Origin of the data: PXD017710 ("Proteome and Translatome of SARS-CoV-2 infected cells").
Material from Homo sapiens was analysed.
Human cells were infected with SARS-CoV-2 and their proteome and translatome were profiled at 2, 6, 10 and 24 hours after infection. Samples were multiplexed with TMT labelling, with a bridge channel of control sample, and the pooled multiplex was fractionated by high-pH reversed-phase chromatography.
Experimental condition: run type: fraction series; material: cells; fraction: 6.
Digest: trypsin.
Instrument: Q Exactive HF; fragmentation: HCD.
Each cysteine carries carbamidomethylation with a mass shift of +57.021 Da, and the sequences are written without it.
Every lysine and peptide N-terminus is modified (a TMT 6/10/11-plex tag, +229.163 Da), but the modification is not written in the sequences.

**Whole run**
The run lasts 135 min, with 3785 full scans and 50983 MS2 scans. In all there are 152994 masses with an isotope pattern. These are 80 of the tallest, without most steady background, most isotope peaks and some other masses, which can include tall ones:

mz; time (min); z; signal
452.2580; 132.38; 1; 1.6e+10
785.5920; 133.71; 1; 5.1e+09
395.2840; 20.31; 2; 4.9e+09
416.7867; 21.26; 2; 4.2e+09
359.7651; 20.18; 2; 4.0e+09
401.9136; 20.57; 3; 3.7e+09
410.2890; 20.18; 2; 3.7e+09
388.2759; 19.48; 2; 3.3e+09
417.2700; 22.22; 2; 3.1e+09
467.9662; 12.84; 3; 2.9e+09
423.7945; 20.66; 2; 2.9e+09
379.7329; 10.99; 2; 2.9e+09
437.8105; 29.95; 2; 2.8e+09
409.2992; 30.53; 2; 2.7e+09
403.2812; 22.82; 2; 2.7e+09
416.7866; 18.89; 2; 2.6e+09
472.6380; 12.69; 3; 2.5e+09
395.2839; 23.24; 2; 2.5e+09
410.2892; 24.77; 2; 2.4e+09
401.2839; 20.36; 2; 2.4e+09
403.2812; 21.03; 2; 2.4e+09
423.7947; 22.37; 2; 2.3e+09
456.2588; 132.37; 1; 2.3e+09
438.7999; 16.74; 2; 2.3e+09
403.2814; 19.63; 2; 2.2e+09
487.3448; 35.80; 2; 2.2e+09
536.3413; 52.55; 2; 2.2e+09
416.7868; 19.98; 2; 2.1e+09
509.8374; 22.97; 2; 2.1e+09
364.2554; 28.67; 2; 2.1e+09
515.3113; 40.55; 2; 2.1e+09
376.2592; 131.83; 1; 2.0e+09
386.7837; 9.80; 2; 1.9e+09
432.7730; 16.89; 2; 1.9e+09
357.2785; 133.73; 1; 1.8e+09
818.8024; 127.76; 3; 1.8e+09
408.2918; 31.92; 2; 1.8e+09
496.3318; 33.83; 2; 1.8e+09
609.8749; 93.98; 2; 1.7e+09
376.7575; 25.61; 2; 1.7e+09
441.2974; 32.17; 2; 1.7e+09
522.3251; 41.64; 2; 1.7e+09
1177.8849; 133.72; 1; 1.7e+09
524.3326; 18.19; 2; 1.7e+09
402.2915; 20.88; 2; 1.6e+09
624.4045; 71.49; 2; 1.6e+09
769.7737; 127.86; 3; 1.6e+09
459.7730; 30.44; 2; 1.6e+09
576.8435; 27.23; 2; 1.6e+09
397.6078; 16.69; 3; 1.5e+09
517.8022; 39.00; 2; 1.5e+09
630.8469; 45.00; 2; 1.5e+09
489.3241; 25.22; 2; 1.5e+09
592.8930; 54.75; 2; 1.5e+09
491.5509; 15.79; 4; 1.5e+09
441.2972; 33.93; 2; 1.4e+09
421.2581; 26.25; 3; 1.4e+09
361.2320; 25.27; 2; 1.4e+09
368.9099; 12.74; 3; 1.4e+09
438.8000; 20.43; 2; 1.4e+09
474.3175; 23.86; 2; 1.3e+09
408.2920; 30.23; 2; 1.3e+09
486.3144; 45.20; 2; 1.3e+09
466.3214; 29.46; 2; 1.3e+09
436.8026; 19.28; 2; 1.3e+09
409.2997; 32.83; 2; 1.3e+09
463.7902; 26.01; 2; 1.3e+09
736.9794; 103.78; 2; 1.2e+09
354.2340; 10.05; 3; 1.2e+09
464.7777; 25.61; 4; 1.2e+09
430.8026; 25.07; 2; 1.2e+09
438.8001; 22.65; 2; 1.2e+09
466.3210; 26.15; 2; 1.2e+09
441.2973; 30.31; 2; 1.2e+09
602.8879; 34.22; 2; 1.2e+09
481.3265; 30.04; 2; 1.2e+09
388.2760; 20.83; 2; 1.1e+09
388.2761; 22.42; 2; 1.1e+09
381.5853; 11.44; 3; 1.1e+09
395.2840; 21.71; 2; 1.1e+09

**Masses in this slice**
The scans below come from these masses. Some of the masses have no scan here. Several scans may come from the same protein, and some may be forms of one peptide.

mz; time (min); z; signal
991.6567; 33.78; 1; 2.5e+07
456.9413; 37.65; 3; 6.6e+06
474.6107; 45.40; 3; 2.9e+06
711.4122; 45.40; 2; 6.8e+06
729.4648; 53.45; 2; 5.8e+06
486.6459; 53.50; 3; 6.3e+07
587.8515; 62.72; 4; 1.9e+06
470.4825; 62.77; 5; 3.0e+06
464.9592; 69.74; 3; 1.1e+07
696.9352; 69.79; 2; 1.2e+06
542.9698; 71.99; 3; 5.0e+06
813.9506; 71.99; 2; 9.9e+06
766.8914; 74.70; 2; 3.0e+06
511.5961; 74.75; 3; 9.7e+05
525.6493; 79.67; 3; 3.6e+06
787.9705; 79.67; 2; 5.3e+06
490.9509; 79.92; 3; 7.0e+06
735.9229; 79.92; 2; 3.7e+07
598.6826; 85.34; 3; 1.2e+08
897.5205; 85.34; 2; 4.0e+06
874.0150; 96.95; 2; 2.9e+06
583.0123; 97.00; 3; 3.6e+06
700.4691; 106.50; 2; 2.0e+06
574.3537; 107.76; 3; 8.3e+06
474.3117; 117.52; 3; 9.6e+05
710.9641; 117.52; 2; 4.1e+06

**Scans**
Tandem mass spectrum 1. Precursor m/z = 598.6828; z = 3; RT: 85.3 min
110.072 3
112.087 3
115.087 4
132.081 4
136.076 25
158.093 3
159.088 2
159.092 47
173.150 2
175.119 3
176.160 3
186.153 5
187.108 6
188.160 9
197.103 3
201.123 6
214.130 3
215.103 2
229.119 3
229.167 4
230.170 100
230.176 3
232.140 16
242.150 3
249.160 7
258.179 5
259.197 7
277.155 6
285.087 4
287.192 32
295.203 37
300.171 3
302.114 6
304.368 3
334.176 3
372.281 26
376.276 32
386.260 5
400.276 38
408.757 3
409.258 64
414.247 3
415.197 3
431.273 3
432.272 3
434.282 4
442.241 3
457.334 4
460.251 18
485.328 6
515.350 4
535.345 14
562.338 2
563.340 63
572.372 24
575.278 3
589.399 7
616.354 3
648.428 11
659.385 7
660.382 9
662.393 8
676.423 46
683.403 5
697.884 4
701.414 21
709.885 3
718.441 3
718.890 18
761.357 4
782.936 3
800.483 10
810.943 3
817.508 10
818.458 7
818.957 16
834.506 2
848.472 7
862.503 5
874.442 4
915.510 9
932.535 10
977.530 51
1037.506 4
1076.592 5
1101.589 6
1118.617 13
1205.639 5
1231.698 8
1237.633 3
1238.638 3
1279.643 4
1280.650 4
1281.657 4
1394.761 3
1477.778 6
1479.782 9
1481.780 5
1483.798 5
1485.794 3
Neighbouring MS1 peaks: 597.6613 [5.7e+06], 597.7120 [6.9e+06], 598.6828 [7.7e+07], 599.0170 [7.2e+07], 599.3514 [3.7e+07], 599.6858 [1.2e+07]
Call: GIYLWDVEGRK
Chance of being right: 99%
Close rivals: none
Protein: Ornithine aminotransferase, mitochondrial (OAT, P04181)
What each peak is:
- imm. R-NH3, 112.09
- imm. Y, 136.08
- imm. W, 159.09
- internal DV-CO, 187.11
- internal VE-CO, 201.12
- internal GR, 214.13
- internal DV, 215.10
- internal VE, 229.12
- whole tag, 230.17
- internal IY-CO, 249.16
- y2-NH3^2+, 258.18
- a1, 259.20
- internal IY, 277.16
- b1, 287.19
- y3^2+, 295.20
- internal LW, 300.17
- internal WD, 302.11
- a2, 372.28
- y1, 376.28
- b2, 400.28
- y5^2+, 409.26
- internal LWD, 415.20
- internal VEGR, 442.24
- y2-NH3, 515.35
- a3, 535.35
- b3, 563.34
- y3-NH3, 572.37
- y3, 589.40
- y8^2+, 616.35
- a4, 648.43
- b4, 676.42
- y9^2+, 697.88
- y4-NH3, 701.41
- b10^2+, 709.89
- y4, 718.44
- y5-NH3, 800.48
- y5, 817.51
- a5, 834.51
- b5, 862.50
- y6-NH3, 915.51
- y6, 932.54
- b6, 977.53
- b7, 1076.59
- y7-NH3, 1101.59
- y7, 1118.62
- b8, 1205.64
- y8, 1231.70
- y9, 1394.76

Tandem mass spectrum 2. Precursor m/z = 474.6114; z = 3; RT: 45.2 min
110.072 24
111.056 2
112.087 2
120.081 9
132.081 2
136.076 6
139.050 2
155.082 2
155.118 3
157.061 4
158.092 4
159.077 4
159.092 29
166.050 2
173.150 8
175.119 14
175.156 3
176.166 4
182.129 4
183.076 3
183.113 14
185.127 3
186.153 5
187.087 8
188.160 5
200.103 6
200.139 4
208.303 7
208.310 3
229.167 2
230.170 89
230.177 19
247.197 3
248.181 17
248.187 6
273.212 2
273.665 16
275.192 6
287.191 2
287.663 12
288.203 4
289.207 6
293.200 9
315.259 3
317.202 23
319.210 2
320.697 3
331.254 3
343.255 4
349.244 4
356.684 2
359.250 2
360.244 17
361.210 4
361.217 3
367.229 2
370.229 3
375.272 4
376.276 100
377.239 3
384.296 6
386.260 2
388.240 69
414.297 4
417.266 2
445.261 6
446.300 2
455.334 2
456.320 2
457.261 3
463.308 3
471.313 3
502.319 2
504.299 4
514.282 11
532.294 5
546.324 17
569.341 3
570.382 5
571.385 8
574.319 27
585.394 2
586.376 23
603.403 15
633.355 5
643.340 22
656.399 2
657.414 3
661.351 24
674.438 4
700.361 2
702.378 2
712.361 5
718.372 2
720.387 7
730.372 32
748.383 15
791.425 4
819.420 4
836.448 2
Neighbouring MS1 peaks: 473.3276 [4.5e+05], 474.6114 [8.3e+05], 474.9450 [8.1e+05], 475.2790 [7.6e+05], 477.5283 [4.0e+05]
Call: SAWSSAQVK
Chance of being right: 99%
Close rivals: none
Protein: Neutral cholesterol ester hydrolase 1 (NCEH1, Q6PIU2)
What each peak is:
- internal SA, 159.08
- imm. W, 159.09
- internal AQ, 200.10
- whole tag, 230.17
- a1, 289.21
- b1, 317.20
- y1-NH3, 359.25
- a2, 360.24
- b2-H2O, 370.23
- y1, 376.28
- b2, 388.24
- a3, 546.32
- b3, 574.32
- y3-H2O, 585.39
- y3-NH3, 586.38
- y3, 603.40
- a4, 633.36
- b4-H2O, 643.34
- y4-NH3, 657.41
- b4, 661.35
- y4, 674.44
- a5, 720.39
- b5-H2O, 730.37
- b5, 748.38
- a6, 791.43
- b6, 819.42

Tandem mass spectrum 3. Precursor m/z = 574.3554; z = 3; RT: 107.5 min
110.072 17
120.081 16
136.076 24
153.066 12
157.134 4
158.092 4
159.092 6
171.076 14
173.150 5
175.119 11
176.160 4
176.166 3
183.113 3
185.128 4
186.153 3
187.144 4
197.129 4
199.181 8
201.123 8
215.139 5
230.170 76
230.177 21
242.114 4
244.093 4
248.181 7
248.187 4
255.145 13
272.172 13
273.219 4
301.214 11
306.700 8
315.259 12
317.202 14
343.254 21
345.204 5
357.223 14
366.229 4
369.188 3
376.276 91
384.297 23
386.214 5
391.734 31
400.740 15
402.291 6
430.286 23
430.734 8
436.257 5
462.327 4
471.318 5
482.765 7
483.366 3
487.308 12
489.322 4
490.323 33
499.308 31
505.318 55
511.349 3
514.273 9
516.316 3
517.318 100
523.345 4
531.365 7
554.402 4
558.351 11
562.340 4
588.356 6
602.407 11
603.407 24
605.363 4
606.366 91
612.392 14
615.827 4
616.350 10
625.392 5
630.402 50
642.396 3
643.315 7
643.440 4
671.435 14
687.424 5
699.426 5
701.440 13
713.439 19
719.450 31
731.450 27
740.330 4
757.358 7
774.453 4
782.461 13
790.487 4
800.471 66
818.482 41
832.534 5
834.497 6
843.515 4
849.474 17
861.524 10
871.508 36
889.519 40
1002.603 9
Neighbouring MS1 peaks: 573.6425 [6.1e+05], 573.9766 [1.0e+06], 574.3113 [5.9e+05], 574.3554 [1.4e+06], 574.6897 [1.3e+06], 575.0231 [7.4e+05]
Call: SISITSALLTEK
Chance of being right: 99%
Close rivals: none
Protein: CAP-Gly domain-containing linker protein 1 (CLIP1, P30622)
What each peak is:
- internal AL-CO, 157.13
- internal IS-H2O, 183.11
- internal AL, 185.13
- internal IT-CO, 187.14
- internal IT-H2O, 197.13
- internal IS, 201.12
- internal IT, 215.14
- whole tag, 230.17
- b1, 317.20
- y1, 376.28
- a2, 402.29
- b2, 430.29
- y2-H2O, 487.31
- a3, 489.32
- b3-H2O, 499.31
- y2, 505.32
- b3, 517.32
- y3-H2O, 588.36
- a4, 602.41
- y3, 606.37
- b4-H2O, 612.39
- b4, 630.40
- y4-H2O, 701.44
- b5-H2O, 713.44
- y4, 719.45
- b5, 731.45
- a6, 790.49
- b6-H2O, 800.47
- b6, 818.48
- y5, 832.53
- a7, 861.52
- b7-H2O, 871.51
- b7, 889.52
- b8, 1002.60

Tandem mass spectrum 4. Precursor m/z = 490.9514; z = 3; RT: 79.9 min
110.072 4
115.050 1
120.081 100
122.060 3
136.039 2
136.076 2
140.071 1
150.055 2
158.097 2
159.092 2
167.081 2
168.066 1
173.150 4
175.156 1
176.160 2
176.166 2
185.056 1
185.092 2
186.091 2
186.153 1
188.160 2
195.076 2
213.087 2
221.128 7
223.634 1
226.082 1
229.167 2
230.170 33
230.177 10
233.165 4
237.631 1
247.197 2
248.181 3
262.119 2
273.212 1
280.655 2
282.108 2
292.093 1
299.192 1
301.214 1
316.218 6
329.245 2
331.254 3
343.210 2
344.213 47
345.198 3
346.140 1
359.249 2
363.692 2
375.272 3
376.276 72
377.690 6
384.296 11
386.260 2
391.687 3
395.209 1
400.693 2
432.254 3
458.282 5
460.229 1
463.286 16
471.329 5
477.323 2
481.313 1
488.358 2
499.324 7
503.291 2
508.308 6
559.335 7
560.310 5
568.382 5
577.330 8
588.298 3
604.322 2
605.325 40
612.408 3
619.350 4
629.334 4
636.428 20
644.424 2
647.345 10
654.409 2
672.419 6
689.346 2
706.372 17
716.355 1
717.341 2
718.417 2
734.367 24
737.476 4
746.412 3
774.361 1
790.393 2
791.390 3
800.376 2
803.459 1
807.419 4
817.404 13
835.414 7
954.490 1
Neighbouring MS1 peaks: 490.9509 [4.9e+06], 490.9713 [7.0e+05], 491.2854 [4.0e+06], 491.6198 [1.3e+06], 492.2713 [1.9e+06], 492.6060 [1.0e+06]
Call: NFNETFLK
Chance of being right: 95%
Close rivals: none
Protein: N-alpha-acetyltransferase 15, NatA auxiliary subunit (NAA15, Q9BXJ9)
What each peak is:
- imm. F, 120.08
- whole tag, 230.17
- internal FN, 262.12
- a1, 316.22
- b1, 344.21
- y1-NH3, 359.25
- y1, 376.28
- a2, 463.29
- a3, 577.33
- b3-NH3, 588.30
- b3, 605.33
- y3, 636.43
- a4, 706.37
- b4-H2O, 716.36
- b4-NH3, 717.34
- b4, 734.37
- y4, 737.48
- a5, 807.42
- b5-H2O, 817.40
- b5, 835.41

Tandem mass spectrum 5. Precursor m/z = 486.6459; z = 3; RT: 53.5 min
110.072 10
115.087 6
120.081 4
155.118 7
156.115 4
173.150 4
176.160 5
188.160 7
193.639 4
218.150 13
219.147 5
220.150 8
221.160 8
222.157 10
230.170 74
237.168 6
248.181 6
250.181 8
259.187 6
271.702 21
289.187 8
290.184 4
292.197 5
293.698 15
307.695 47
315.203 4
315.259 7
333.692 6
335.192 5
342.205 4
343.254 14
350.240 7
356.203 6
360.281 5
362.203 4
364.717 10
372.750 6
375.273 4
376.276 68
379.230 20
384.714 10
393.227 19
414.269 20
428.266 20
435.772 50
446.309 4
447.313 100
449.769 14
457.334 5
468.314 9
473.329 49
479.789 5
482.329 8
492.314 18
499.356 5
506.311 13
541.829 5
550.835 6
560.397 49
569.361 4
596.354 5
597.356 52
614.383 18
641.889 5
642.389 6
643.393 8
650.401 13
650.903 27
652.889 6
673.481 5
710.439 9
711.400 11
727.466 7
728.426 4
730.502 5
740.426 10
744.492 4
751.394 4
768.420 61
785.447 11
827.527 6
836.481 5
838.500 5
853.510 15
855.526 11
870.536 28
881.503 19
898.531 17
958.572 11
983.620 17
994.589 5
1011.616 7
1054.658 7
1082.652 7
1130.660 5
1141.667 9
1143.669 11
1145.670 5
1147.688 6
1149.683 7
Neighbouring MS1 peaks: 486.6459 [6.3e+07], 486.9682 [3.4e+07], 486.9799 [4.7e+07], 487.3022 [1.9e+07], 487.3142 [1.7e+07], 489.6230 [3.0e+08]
Call: LRDNGLLAK
Chance of being right: 99%
Close rivals: none
Protein: Ornithine aminotransferase, mitochondrial (OAT, P04181)
What each peak is:
- whole tag, 230.17
- b2^2+, 250.18
- b3^2+, 307.70
- a1, 315.26
- b1, 343.25
- b4-NH3^2+, 356.20
- b4^2+, 364.72
- y1, 376.28
- b5-NH3^2+, 384.71
- b5^2+, 393.23
- y2, 447.31
- b6^2+, 449.77
- b2-NH3, 482.33
- b2, 499.36
- b7^2+, 506.31
- b8^2+, 541.83
- y3, 560.40
- b3-NH3, 597.36
- b3, 614.38
- y4, 673.48
- b4-NH3, 711.40
- b4, 728.43
- y5, 730.50
- b5-NH3, 768.42
- b5, 785.45
- y6-NH3, 827.53
- a6, 870.54
- b6-NH3, 881.50
- b6, 898.53
- a7, 983.62
- b7-NH3, 994.59
- b7, 1011.62
- a8, 1054.66
- b8, 1082.65

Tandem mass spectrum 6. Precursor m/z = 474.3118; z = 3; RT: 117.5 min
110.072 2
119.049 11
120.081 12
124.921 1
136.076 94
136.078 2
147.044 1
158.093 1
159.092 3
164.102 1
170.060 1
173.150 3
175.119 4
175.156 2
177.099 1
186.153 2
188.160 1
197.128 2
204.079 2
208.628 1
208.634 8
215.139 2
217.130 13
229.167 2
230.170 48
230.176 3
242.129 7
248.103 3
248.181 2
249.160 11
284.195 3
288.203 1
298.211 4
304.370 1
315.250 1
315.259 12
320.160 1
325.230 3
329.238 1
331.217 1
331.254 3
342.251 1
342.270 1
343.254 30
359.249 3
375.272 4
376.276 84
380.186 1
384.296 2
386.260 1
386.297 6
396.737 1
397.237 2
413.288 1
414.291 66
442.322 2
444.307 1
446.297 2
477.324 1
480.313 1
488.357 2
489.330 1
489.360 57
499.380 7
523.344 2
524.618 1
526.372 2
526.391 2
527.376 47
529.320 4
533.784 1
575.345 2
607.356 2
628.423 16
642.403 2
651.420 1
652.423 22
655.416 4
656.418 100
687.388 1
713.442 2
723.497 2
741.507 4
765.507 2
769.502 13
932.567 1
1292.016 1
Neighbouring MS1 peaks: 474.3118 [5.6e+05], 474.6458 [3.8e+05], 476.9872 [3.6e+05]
Call: IAIEIYLK
Chance of being right: 99%
Close rivals: none
Protein: N-alpha-acetyltransferase 15, NatA auxiliary subunit (NAA15, Q9BXJ9)
What each peak is:
- imm. Y, 136.08
- whole tag, 230.17
- a1, 315.26
- b1, 343.25
- y1-NH3, 359.25
- y1, 376.28
- a2, 386.30
- b2, 414.29
- y2, 489.36
- a3, 499.38
- b3, 527.38
- a4, 628.42
- y3, 652.42
- b4, 656.42
- a5, 741.51
- y4, 765.51
- b5, 769.50
- b6, 932.57

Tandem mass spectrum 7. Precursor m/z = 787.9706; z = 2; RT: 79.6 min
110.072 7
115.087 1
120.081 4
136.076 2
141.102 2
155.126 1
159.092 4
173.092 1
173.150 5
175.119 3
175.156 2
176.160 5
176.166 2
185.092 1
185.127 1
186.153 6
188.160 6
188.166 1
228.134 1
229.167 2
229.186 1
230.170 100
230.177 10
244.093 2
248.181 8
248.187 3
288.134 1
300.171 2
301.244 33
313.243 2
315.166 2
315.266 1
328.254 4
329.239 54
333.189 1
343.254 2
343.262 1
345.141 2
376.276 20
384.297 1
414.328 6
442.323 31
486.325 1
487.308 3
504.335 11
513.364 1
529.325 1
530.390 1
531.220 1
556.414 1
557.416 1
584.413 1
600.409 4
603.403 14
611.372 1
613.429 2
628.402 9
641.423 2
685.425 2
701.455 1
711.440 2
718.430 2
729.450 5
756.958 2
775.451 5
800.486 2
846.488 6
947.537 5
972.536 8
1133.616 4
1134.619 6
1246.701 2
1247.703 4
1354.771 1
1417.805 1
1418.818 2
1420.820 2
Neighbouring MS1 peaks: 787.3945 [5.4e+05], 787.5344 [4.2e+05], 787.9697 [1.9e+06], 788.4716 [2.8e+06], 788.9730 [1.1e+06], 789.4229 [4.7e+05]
Call: VIWTAGDVQK
Chance of being right: 99%
Close rivals: none
Protein: Geranylgeranyl transferase type-2 subunit alpha (RABGGTA, Q92696)
What each peak is:
- imm. W, 159.09
- internal TA, 173.09
- internal VQ, 228.13
- whole tag, 230.17
- internal AGD, 244.09
- internal WT, 288.13
- internal IW, 300.17
- a1, 301.24
- b1, 329.24
- internal TAGD, 345.14
- y1, 376.28
- a2, 414.33
- b2, 442.32
- y2-H2O, 486.33
- y2-NH3, 487.31
- y2, 504.34
- a3, 600.41
- y3, 603.40
- b3, 628.40
- a4, 701.46
- b4-H2O, 711.44
- y4, 718.43
- b4, 729.45
- y5, 775.45
- b5, 800.49
- y6, 846.49
- y7, 947.54
- b7, 972.54
- y8, 1133.62
- y9, 1246.70

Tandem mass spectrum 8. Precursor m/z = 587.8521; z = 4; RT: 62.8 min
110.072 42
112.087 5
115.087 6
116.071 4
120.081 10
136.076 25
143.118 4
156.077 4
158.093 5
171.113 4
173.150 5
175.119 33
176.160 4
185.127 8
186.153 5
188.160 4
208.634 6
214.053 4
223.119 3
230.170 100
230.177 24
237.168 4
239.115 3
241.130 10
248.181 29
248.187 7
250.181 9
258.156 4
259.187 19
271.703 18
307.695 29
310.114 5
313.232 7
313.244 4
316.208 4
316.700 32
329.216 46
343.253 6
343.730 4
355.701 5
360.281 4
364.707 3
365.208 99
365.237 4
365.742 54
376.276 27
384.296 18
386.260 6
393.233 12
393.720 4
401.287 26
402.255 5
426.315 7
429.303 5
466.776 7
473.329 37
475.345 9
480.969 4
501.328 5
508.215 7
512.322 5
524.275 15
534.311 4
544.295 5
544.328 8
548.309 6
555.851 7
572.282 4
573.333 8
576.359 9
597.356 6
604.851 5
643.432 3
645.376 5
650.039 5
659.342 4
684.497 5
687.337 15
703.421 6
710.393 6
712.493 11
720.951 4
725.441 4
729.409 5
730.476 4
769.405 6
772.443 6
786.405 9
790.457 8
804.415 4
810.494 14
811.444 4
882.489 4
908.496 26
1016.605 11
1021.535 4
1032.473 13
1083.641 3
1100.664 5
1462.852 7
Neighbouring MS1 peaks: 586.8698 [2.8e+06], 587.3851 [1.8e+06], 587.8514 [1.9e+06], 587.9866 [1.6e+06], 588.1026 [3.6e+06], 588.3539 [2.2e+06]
Against scan 5, the neutral mass is about 890.46 Da heavier. Shared peaks include scan 5's b1, b2^2+ and b3^2+.
Call: LRDN[+0.9840]GLLAKPTHGDIIR
Chance of being right: 99%
Close rivals: none
Protein: Ornithine aminotransferase, mitochondrial (OAT, P04181)
What each peak is:
- imm. H, 110.07
- imm. R-NH3, 112.09
- y1-NH3, 158.09
- y1, 175.12
- whole tag, 230.17
- b2^2+, 250.18
- b3^2+, 307.70
- internal HGD, 310.11
- b1, 343.25
- y6^2+, 355.70
- b4^2+, 365.21
- b5^2+, 393.72
- y3, 401.29
- b9^3+, 480.97
- internal PTHGD, 508.22
- y5, 573.33
- b3-NH3, 597.36
- b14^3+, 650.04
- y6, 710.39
- b9^2+, 720.95
- y11^2+, 725.44
- b4, 729.41
- b5-NH3, 769.41
- y13^2+, 810.49
- y7, 811.44
- b6-NH3, 882.49
- y8, 908.50
- b8, 1083.64

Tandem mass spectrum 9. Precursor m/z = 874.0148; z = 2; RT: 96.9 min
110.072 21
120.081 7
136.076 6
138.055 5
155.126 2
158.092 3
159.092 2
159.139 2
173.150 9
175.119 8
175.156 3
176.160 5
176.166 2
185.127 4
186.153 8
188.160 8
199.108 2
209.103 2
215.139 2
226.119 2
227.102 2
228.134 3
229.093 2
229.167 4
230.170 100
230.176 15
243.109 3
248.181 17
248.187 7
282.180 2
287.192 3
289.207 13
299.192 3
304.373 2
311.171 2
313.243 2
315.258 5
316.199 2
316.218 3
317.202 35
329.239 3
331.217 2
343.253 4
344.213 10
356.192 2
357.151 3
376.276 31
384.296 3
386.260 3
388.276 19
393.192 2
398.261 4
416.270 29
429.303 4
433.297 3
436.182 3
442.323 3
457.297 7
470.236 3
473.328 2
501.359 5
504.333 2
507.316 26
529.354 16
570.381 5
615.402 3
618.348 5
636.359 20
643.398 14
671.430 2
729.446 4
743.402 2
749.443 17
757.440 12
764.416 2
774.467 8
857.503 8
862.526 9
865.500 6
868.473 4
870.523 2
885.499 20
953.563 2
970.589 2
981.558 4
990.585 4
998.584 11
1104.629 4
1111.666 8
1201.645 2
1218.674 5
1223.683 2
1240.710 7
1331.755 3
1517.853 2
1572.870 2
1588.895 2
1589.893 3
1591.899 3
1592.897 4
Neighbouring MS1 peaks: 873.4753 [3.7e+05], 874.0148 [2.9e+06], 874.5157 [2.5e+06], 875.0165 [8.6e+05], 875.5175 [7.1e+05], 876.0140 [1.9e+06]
Call: SVLNNQLLEMK
Chance of being right: 99%
Close rivals: none
Protein: CAP-Gly domain-containing linker protein 1 (CLIP1, P30622)
What each peak is:
- internal LN, 228.13
- internal NN, 229.09
- whole tag, 230.17
- internal NQ, 243.11
- a1, 289.21
- b1, 317.20
- internal NQL, 356.19
- internal NNQ, 357.15
- y1, 376.28
- a2, 388.28
- b2-H2O, 398.26
- b2, 416.27
- internal LNNQ, 470.24
- a3, 501.36
- y2, 507.32
- b3, 529.35
- a4, 615.40
- y3-H2O, 618.35
- y3, 636.36
- b4, 643.40
- a5, 729.45
- y4, 749.44
- b5, 757.44
- a6, 857.50
- y5, 862.53
- prec-NH3^2+, 865.50
- b6-NH3, 868.47
- b6, 885.50
- a7, 970.59
- b7-NH3, 981.56
- y6, 990.59
- b7, 998.58
- y7, 1104.63
- b8, 1111.67
- y8-NH3, 1201.65
- y8, 1218.67
- b9-NH3, 1223.68
- b9, 1240.71
- y9, 1331.76

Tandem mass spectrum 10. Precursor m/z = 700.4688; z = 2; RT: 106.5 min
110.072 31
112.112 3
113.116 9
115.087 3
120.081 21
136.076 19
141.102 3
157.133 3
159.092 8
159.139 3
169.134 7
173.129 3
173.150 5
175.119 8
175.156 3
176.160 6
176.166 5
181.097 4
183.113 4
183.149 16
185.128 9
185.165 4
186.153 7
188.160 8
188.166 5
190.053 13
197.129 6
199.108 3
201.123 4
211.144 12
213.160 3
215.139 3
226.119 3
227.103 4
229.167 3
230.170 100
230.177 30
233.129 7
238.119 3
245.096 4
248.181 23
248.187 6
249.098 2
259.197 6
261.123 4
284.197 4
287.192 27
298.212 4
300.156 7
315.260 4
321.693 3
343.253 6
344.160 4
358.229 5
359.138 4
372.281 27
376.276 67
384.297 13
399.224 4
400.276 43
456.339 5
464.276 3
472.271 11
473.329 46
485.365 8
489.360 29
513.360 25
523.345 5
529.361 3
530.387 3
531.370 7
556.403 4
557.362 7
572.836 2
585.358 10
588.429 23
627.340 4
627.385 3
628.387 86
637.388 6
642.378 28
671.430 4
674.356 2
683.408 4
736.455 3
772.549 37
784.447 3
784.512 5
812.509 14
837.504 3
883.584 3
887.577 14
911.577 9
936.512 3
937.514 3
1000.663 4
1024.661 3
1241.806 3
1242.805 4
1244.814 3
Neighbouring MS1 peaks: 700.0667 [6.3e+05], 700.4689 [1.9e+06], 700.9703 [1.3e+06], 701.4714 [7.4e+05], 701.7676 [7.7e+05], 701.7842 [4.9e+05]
Call: GLLN[+0.9840]AIVIK
Chance of being right: 99%
Close rivals: none
Protein: Ornithine aminotransferase, mitochondrial (OAT, P04181)
What each peak is:
- whole tag, 230.17
- a1, 259.20
- internal AIV, 284.20
- b1, 287.19
- internal LN[+0.9840]A, 300.16
- a2, 372.28
- y1, 376.28
- internal N[+0.9840]AIV, 399.22
- b2, 400.28
- a3, 485.37
- y2, 489.36
- b3, 513.36
- y3, 588.43
- b4, 628.39
- y5, 772.55
- a6, 784.51
- b6, 812.51
- a7, 883.58
- y6, 887.58
- b7, 911.58
- y7, 1000.66
- b8, 1024.66

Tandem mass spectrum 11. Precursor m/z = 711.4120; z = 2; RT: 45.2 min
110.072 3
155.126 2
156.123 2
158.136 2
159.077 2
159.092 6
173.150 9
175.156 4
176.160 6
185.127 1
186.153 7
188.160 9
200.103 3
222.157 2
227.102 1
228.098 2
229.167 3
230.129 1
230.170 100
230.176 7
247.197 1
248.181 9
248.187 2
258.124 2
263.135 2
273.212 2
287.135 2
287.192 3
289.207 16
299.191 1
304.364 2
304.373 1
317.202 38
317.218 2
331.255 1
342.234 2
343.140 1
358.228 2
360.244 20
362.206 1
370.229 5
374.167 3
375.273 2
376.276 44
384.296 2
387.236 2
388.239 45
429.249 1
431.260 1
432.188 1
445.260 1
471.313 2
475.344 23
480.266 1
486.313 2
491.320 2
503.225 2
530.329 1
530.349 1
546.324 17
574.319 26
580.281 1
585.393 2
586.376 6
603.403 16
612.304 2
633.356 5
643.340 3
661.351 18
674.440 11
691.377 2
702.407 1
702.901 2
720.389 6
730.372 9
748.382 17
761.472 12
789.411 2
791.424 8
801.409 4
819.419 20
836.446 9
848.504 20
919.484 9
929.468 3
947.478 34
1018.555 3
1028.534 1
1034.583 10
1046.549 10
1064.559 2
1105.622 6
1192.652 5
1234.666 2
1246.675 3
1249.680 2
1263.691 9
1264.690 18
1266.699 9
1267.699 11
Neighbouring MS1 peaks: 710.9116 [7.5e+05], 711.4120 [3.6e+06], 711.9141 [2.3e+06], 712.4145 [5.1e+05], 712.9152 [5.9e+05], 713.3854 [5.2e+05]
The same neutral mass as scan 2, in a different charge state and at about the same time. The peaks in common include scan 2's b2, b3, b4, b5, b6, y1, y3 and y4.
Call: SAWSSAQVK
Chance of being right: 99%
Close rivals: none
Protein: Neutral cholesterol ester hydrolase 1 (NCEH1, Q6PIU2)
What each peak is:
- internal SA, 159.08
- imm. W, 159.09
- internal AQ, 200.10
- internal AW-CO, 230.13
- whole tag, 230.17
- internal AW, 258.12
- internal SAQ, 287.14
- a1, 289.21
- b1, 317.20
- a2, 360.24
- b2-H2O, 370.23
- internal SSAQ, 374.17
- y1, 376.28
- b2, 388.24
- internal AWSS, 432.19
- y2, 475.34
- a3, 546.32
- b3, 574.32
- y3-H2O, 585.39
- y3-NH3, 586.38
- y3, 603.40
- a4, 633.36
- b4-H2O, 643.34
- b4, 661.35
- y4, 674.44
- prec-H2O^2+, 702.41
- prec-NH3^2+, 702.90
- a5, 720.39
- b5-H2O, 730.37
- b5, 748.38
- y5, 761.47
- a6, 791.42
- b6-H2O, 801.41
- b6, 819.42
- y6, 848.50
- a7, 919.48
- b7-H2O, 929.47
- b7, 947.48
- a8, 1018.56
- b8-H2O, 1028.53
- y7, 1034.58
- b8, 1046.55
- y8, 1105.62

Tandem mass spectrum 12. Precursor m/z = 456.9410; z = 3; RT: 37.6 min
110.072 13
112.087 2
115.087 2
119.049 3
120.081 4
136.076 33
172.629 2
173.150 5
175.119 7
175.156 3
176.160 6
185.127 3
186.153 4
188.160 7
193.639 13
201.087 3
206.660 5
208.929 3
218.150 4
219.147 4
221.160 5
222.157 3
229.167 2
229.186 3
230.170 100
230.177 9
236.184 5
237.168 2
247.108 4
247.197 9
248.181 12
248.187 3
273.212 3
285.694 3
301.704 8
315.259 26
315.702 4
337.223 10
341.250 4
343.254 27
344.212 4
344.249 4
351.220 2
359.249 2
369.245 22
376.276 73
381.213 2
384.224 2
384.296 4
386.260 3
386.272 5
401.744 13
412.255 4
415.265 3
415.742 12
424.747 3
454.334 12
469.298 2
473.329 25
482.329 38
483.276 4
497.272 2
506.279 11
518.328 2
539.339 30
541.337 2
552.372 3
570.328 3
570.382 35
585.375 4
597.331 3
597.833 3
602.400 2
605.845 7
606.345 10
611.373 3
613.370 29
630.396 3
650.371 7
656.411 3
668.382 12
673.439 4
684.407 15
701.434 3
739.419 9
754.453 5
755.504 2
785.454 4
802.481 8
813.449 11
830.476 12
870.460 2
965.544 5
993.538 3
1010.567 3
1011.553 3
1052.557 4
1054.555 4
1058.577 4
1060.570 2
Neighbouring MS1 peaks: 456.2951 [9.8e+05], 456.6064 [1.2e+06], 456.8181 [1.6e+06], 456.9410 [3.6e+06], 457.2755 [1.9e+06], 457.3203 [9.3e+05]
Call: RLMAEYK
Chance of being right: 99%
Close rivals: none
Protein: Ubiquitin-conjugating enzyme E2 G2 (UBE2G2, P60604)
What each peak is:
- imm. R-NH3, 112.09
- imm. Y, 136.08
- b1^2+, 193.64
- whole tag, 230.17
- b3^2+, 315.70
- b4^2+, 351.22
- y1-NH3, 359.25
- y1, 376.28
- b1, 386.27
- b5^2+, 415.74
- b2-NH3, 482.33
- b6^2+, 497.27
- y2, 539.34
- a3, 602.40
- b3-NH3, 613.37
- b3, 630.40
- y3-H2O, 650.37
- y3, 668.38
- a4, 673.44
- b4-NH3, 684.41
- b4, 701.43
- y4, 739.42
- a5, 802.48
- b5-NH3, 813.45
- b5, 830.48
- y5, 870.46
- a6, 965.54
- b6, 993.54

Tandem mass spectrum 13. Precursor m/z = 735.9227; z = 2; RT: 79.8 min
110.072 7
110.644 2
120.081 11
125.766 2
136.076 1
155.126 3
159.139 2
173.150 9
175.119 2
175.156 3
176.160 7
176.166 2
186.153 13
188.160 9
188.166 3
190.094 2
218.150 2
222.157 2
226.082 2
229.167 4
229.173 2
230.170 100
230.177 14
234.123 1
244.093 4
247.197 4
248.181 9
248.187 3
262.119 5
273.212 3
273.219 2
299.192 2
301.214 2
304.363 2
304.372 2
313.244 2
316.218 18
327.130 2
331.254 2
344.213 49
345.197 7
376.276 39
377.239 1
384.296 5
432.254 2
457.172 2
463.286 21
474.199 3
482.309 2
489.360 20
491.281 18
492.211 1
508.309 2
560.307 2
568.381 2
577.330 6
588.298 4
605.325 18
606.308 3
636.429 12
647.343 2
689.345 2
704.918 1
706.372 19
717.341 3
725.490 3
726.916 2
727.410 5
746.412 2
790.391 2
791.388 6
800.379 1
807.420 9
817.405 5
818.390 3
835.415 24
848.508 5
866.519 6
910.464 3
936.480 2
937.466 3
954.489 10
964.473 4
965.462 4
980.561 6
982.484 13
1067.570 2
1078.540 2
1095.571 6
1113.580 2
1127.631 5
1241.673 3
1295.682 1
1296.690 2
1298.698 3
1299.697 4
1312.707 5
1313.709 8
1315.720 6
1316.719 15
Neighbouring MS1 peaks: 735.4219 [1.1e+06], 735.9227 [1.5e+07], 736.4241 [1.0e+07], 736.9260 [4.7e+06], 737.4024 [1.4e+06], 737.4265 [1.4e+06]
Same neutral mass as scan 4, in a different charge state and at about the same time. Shared peaks include that scan's b1, b3, b5, y1 and y3.
Call: NFNETFLK
Chance of being right: 99%
Close rivals: none
Protein: N-alpha-acetyltransferase 15, NatA auxiliary subunit (NAA15, Q9BXJ9)
What each peak is:
- imm. F, 120.08
- internal NE-H2O, 226.08
- whole tag, 230.17
- internal FN-CO, 234.12
- internal NE, 244.09
- internal FN, 262.12
- a1, 316.22
- b1, 344.21
- y1, 376.28
- a2, 463.29
- y2, 489.36
- b2, 491.28
- internal FNET, 492.21
- a3, 577.33
- b3-NH3, 588.30
- b3, 605.33
- y3, 636.43
- b4-NH3, 717.34
- prec-H2O^2+, 726.92
- prec-NH3^2+, 727.41
- a5, 807.42
- b5-H2O, 817.41
- b5-NH3, 818.39
- b5, 835.42
- y5-H2O, 848.51
- y5, 866.52
- a6, 954.49
- b6-H2O, 964.47
- b6-NH3, 965.46
- y6, 980.56
- b6, 982.48
- a7, 1067.57
- b7-NH3, 1078.54
- b7, 1095.57
- y7, 1127.63

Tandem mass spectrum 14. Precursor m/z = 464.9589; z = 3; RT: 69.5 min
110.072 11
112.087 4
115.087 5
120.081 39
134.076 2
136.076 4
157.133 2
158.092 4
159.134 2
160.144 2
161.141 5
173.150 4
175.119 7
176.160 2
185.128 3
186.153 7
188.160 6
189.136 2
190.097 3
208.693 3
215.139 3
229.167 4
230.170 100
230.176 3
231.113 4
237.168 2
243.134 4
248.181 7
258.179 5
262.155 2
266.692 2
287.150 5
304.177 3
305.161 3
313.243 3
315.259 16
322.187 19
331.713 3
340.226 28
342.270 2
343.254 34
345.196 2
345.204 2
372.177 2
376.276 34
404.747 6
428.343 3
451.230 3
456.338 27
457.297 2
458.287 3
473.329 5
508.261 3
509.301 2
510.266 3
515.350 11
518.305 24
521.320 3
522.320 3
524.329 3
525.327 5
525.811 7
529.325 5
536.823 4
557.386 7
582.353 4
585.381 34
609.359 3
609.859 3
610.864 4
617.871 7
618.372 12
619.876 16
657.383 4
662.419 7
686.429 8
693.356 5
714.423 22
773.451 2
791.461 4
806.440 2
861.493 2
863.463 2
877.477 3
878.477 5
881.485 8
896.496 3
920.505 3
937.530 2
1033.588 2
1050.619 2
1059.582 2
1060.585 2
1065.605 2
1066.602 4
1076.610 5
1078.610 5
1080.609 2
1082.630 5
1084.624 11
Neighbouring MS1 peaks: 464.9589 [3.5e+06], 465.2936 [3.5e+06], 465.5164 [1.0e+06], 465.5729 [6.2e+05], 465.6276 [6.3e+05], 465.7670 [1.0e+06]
Call: ILEEFRK
Chance of being right: 99%
Close rivals: none
Protein: N-alpha-acetyltransferase 15, NatA auxiliary subunit (NAA15, Q9BXJ9)
What each peak is:
- imm. R-NH3, 112.09
- imm. F, 120.08
- internal LE-CO, 215.14
- whole tag, 230.17
- internal LE, 243.13
- y2-NH3^2+, 258.18
- y2^2+, 266.69
- internal FR, 304.18
- a1, 315.26
- y3-NH3^2+, 331.71
- y3^2+, 340.23
- b1, 343.25
- internal LEE, 372.18
- y1, 376.28
- y4^2+, 404.75
- a2, 428.34
- b2, 456.34
- b6^2+, 509.30
- y2-NH3, 515.35
- y6^2+, 525.81
- a3, 557.39
- b3, 585.38
- y3-NH3, 662.42
- a4, 686.43
- b4, 714.42
- y4-NH3, 791.46
- b5, 861.49
- y5-NH3, 920.51
- y5, 937.53
- y6-NH3, 1033.59
- y6, 1050.62

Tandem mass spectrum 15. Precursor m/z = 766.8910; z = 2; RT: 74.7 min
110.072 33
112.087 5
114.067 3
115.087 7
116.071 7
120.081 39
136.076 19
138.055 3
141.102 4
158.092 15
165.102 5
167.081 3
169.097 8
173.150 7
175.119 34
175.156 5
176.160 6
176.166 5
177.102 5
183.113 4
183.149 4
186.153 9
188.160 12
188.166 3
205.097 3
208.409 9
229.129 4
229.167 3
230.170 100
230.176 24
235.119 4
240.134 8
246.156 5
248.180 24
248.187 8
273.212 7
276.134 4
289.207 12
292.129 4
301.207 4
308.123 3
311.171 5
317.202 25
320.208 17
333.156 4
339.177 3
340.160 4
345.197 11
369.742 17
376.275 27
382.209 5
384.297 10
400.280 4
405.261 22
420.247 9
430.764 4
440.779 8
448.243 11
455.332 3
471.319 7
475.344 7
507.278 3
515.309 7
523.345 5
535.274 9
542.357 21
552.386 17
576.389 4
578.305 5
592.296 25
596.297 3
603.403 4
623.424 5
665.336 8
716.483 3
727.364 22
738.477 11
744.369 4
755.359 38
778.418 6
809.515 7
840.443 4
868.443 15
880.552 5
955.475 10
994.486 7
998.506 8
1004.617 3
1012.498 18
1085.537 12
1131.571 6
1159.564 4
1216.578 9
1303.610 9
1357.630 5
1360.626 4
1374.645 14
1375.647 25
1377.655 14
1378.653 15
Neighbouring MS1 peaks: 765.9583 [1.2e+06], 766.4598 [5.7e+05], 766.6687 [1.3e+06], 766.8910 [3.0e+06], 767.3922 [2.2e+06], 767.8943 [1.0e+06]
Call: SMSGYLSGFQAR
Chance of being right: 99%
Close rivals: none
Protein: Intersectin-2 (ITSN2, Q9NZM3)
What each peak is:
- imm. R-NH3, 112.09
- imm. F, 120.08
- imm. Y, 136.08
- y1-NH3, 158.09
- y1, 175.12
- y2-NH3, 229.13
- whole tag, 230.17
- y2, 246.16
- a1, 289.21
- internal SGF, 292.13
- internal SGY, 308.12
- b1, 317.20
- internal GFQ, 333.16
- a2, 420.25
- b2, 448.24
- a3, 507.28
- b3, 535.27
- y5, 578.31
- b4, 592.30
- y6, 665.34
- a5, 727.36
- b5, 755.36
- y7, 778.42
- a6, 840.44
- b6, 868.44
- b7, 955.48
- b8-H2O, 994.49
- y9, 998.51
- b8, 1012.50
- y10, 1085.54
- a9, 1131.57
- b9, 1159.56
- y11, 1216.58

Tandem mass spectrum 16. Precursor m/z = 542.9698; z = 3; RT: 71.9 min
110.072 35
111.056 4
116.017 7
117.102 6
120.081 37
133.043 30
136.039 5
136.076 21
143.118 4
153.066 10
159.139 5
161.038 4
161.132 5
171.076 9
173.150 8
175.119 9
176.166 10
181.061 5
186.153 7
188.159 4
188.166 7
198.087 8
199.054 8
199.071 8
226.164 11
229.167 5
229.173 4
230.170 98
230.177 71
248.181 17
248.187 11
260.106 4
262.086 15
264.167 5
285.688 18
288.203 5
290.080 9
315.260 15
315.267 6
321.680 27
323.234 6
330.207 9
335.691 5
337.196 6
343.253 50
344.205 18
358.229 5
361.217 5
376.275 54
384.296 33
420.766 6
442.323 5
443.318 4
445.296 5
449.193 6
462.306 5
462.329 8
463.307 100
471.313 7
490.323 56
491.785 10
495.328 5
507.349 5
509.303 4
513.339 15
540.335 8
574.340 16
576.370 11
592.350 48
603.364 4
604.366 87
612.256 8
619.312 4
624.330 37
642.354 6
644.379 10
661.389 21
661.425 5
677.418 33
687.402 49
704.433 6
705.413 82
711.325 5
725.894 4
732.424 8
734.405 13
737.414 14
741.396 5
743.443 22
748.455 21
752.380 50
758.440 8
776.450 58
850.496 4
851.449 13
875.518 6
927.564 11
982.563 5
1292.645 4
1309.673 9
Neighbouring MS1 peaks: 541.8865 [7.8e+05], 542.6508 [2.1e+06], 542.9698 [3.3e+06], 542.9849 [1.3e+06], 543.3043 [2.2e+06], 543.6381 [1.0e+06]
Call: LFNTAVCESK
Chance of being right: 99%
Close rivals: none
Protein: N-alpha-acetyltransferase 15, NatA auxiliary subunit (NAA15, Q9BXJ9)
What each peak is:
- imm. F, 120.08
- imm. C(cam), 133.04
- whole tag, 230.17
- internal VC, 260.11
- internal CE-CO, 262.09
- internal CE, 290.08
- a1, 315.26
- b1, 343.25
- y1, 376.28
- y2-H2O, 445.30
- a2, 462.33
- y2, 463.31
- b2, 490.32
- y3-H2O, 574.34
- a3, 576.37
- y3, 592.35
- b3, 604.37
- a4, 677.42
- b4-H2O, 687.40
- b4, 705.41
- a5, 748.46
- y4, 752.38
- b5-H2O, 758.44
- b5, 776.45
- y5, 851.45
- b6, 875.52

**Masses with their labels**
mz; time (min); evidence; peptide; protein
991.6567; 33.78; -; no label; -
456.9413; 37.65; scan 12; RLMAEYK; UBE2G2
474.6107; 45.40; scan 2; SAWSSAQVK; NCEH1
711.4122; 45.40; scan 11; SAWSSAQVK; NCEH1
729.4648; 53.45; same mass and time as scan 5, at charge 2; LRDNGLLAK; OAT
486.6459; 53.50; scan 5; LRDNGLLAK; OAT
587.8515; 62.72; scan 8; LRDN[+0.9840]GLLAKPTHGDIIR; OAT
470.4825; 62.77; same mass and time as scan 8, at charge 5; LRDN[+0.9840]GLLAKPTHGDIIR; OAT
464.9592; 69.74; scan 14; ILEEFRK; NAA15
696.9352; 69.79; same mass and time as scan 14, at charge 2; ILEEFRK; NAA15
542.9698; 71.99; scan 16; LFNTAVCESK; NAA15
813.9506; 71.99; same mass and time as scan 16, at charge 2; LFNTAVCESK; NAA15
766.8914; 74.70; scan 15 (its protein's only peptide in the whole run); SMSGYLSGFQAR; ITSN2 (rests on one peptide)
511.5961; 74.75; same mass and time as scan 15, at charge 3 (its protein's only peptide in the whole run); SMSGYLSGFQAR; ITSN2 (rests on one peptide)
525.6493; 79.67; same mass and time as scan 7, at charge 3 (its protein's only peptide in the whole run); VIWTAGDVQK; RABGGTA (rests on one peptide)
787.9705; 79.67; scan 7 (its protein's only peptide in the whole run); VIWTAGDVQK; RABGGTA (rests on one peptide)
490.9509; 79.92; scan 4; NFNETFLK; NAA15
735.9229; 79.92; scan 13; NFNETFLK; NAA15
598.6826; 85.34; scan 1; GIYLWDVEGRK; OAT
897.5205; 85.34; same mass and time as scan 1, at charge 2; GIYLWDVEGRK; OAT
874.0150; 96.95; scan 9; SVLNNQLLEMK; CLIP1
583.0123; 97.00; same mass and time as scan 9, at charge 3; SVLNNQLLEMK; CLIP1
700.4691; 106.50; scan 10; GLLN[+0.9840]AIVIK; OAT
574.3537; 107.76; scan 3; SISITSALLTEK; CLIP1
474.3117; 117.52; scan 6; IAIEIYLK; NAA15
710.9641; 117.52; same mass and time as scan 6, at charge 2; IAIEIYLK; NAA15

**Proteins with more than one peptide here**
- Scans 1, 5, 8 and 10: 4 peptides of Ornithine aminotransferase, mitochondrial (OAT, P04181). These scans cover residues 67-77, 375-383 and 397-413 of its 439 residues.
- Scans 3 and 9: 2 peptides of CAP-Gly domain-containing linker protein 1 (CLIP1, P30622). These scans cover residues 1204-1214 and 1234-1245 of its 1438 residues.
- Scans 4, 6, 13, 14 and 16: 4 peptides of N-alpha-acetyltransferase 15, NatA auxiliary subunit (NAA15, Q9BXJ9). These scans cover residues 170-176, 560-567, 715-724 and 749-756 of its 866 residues.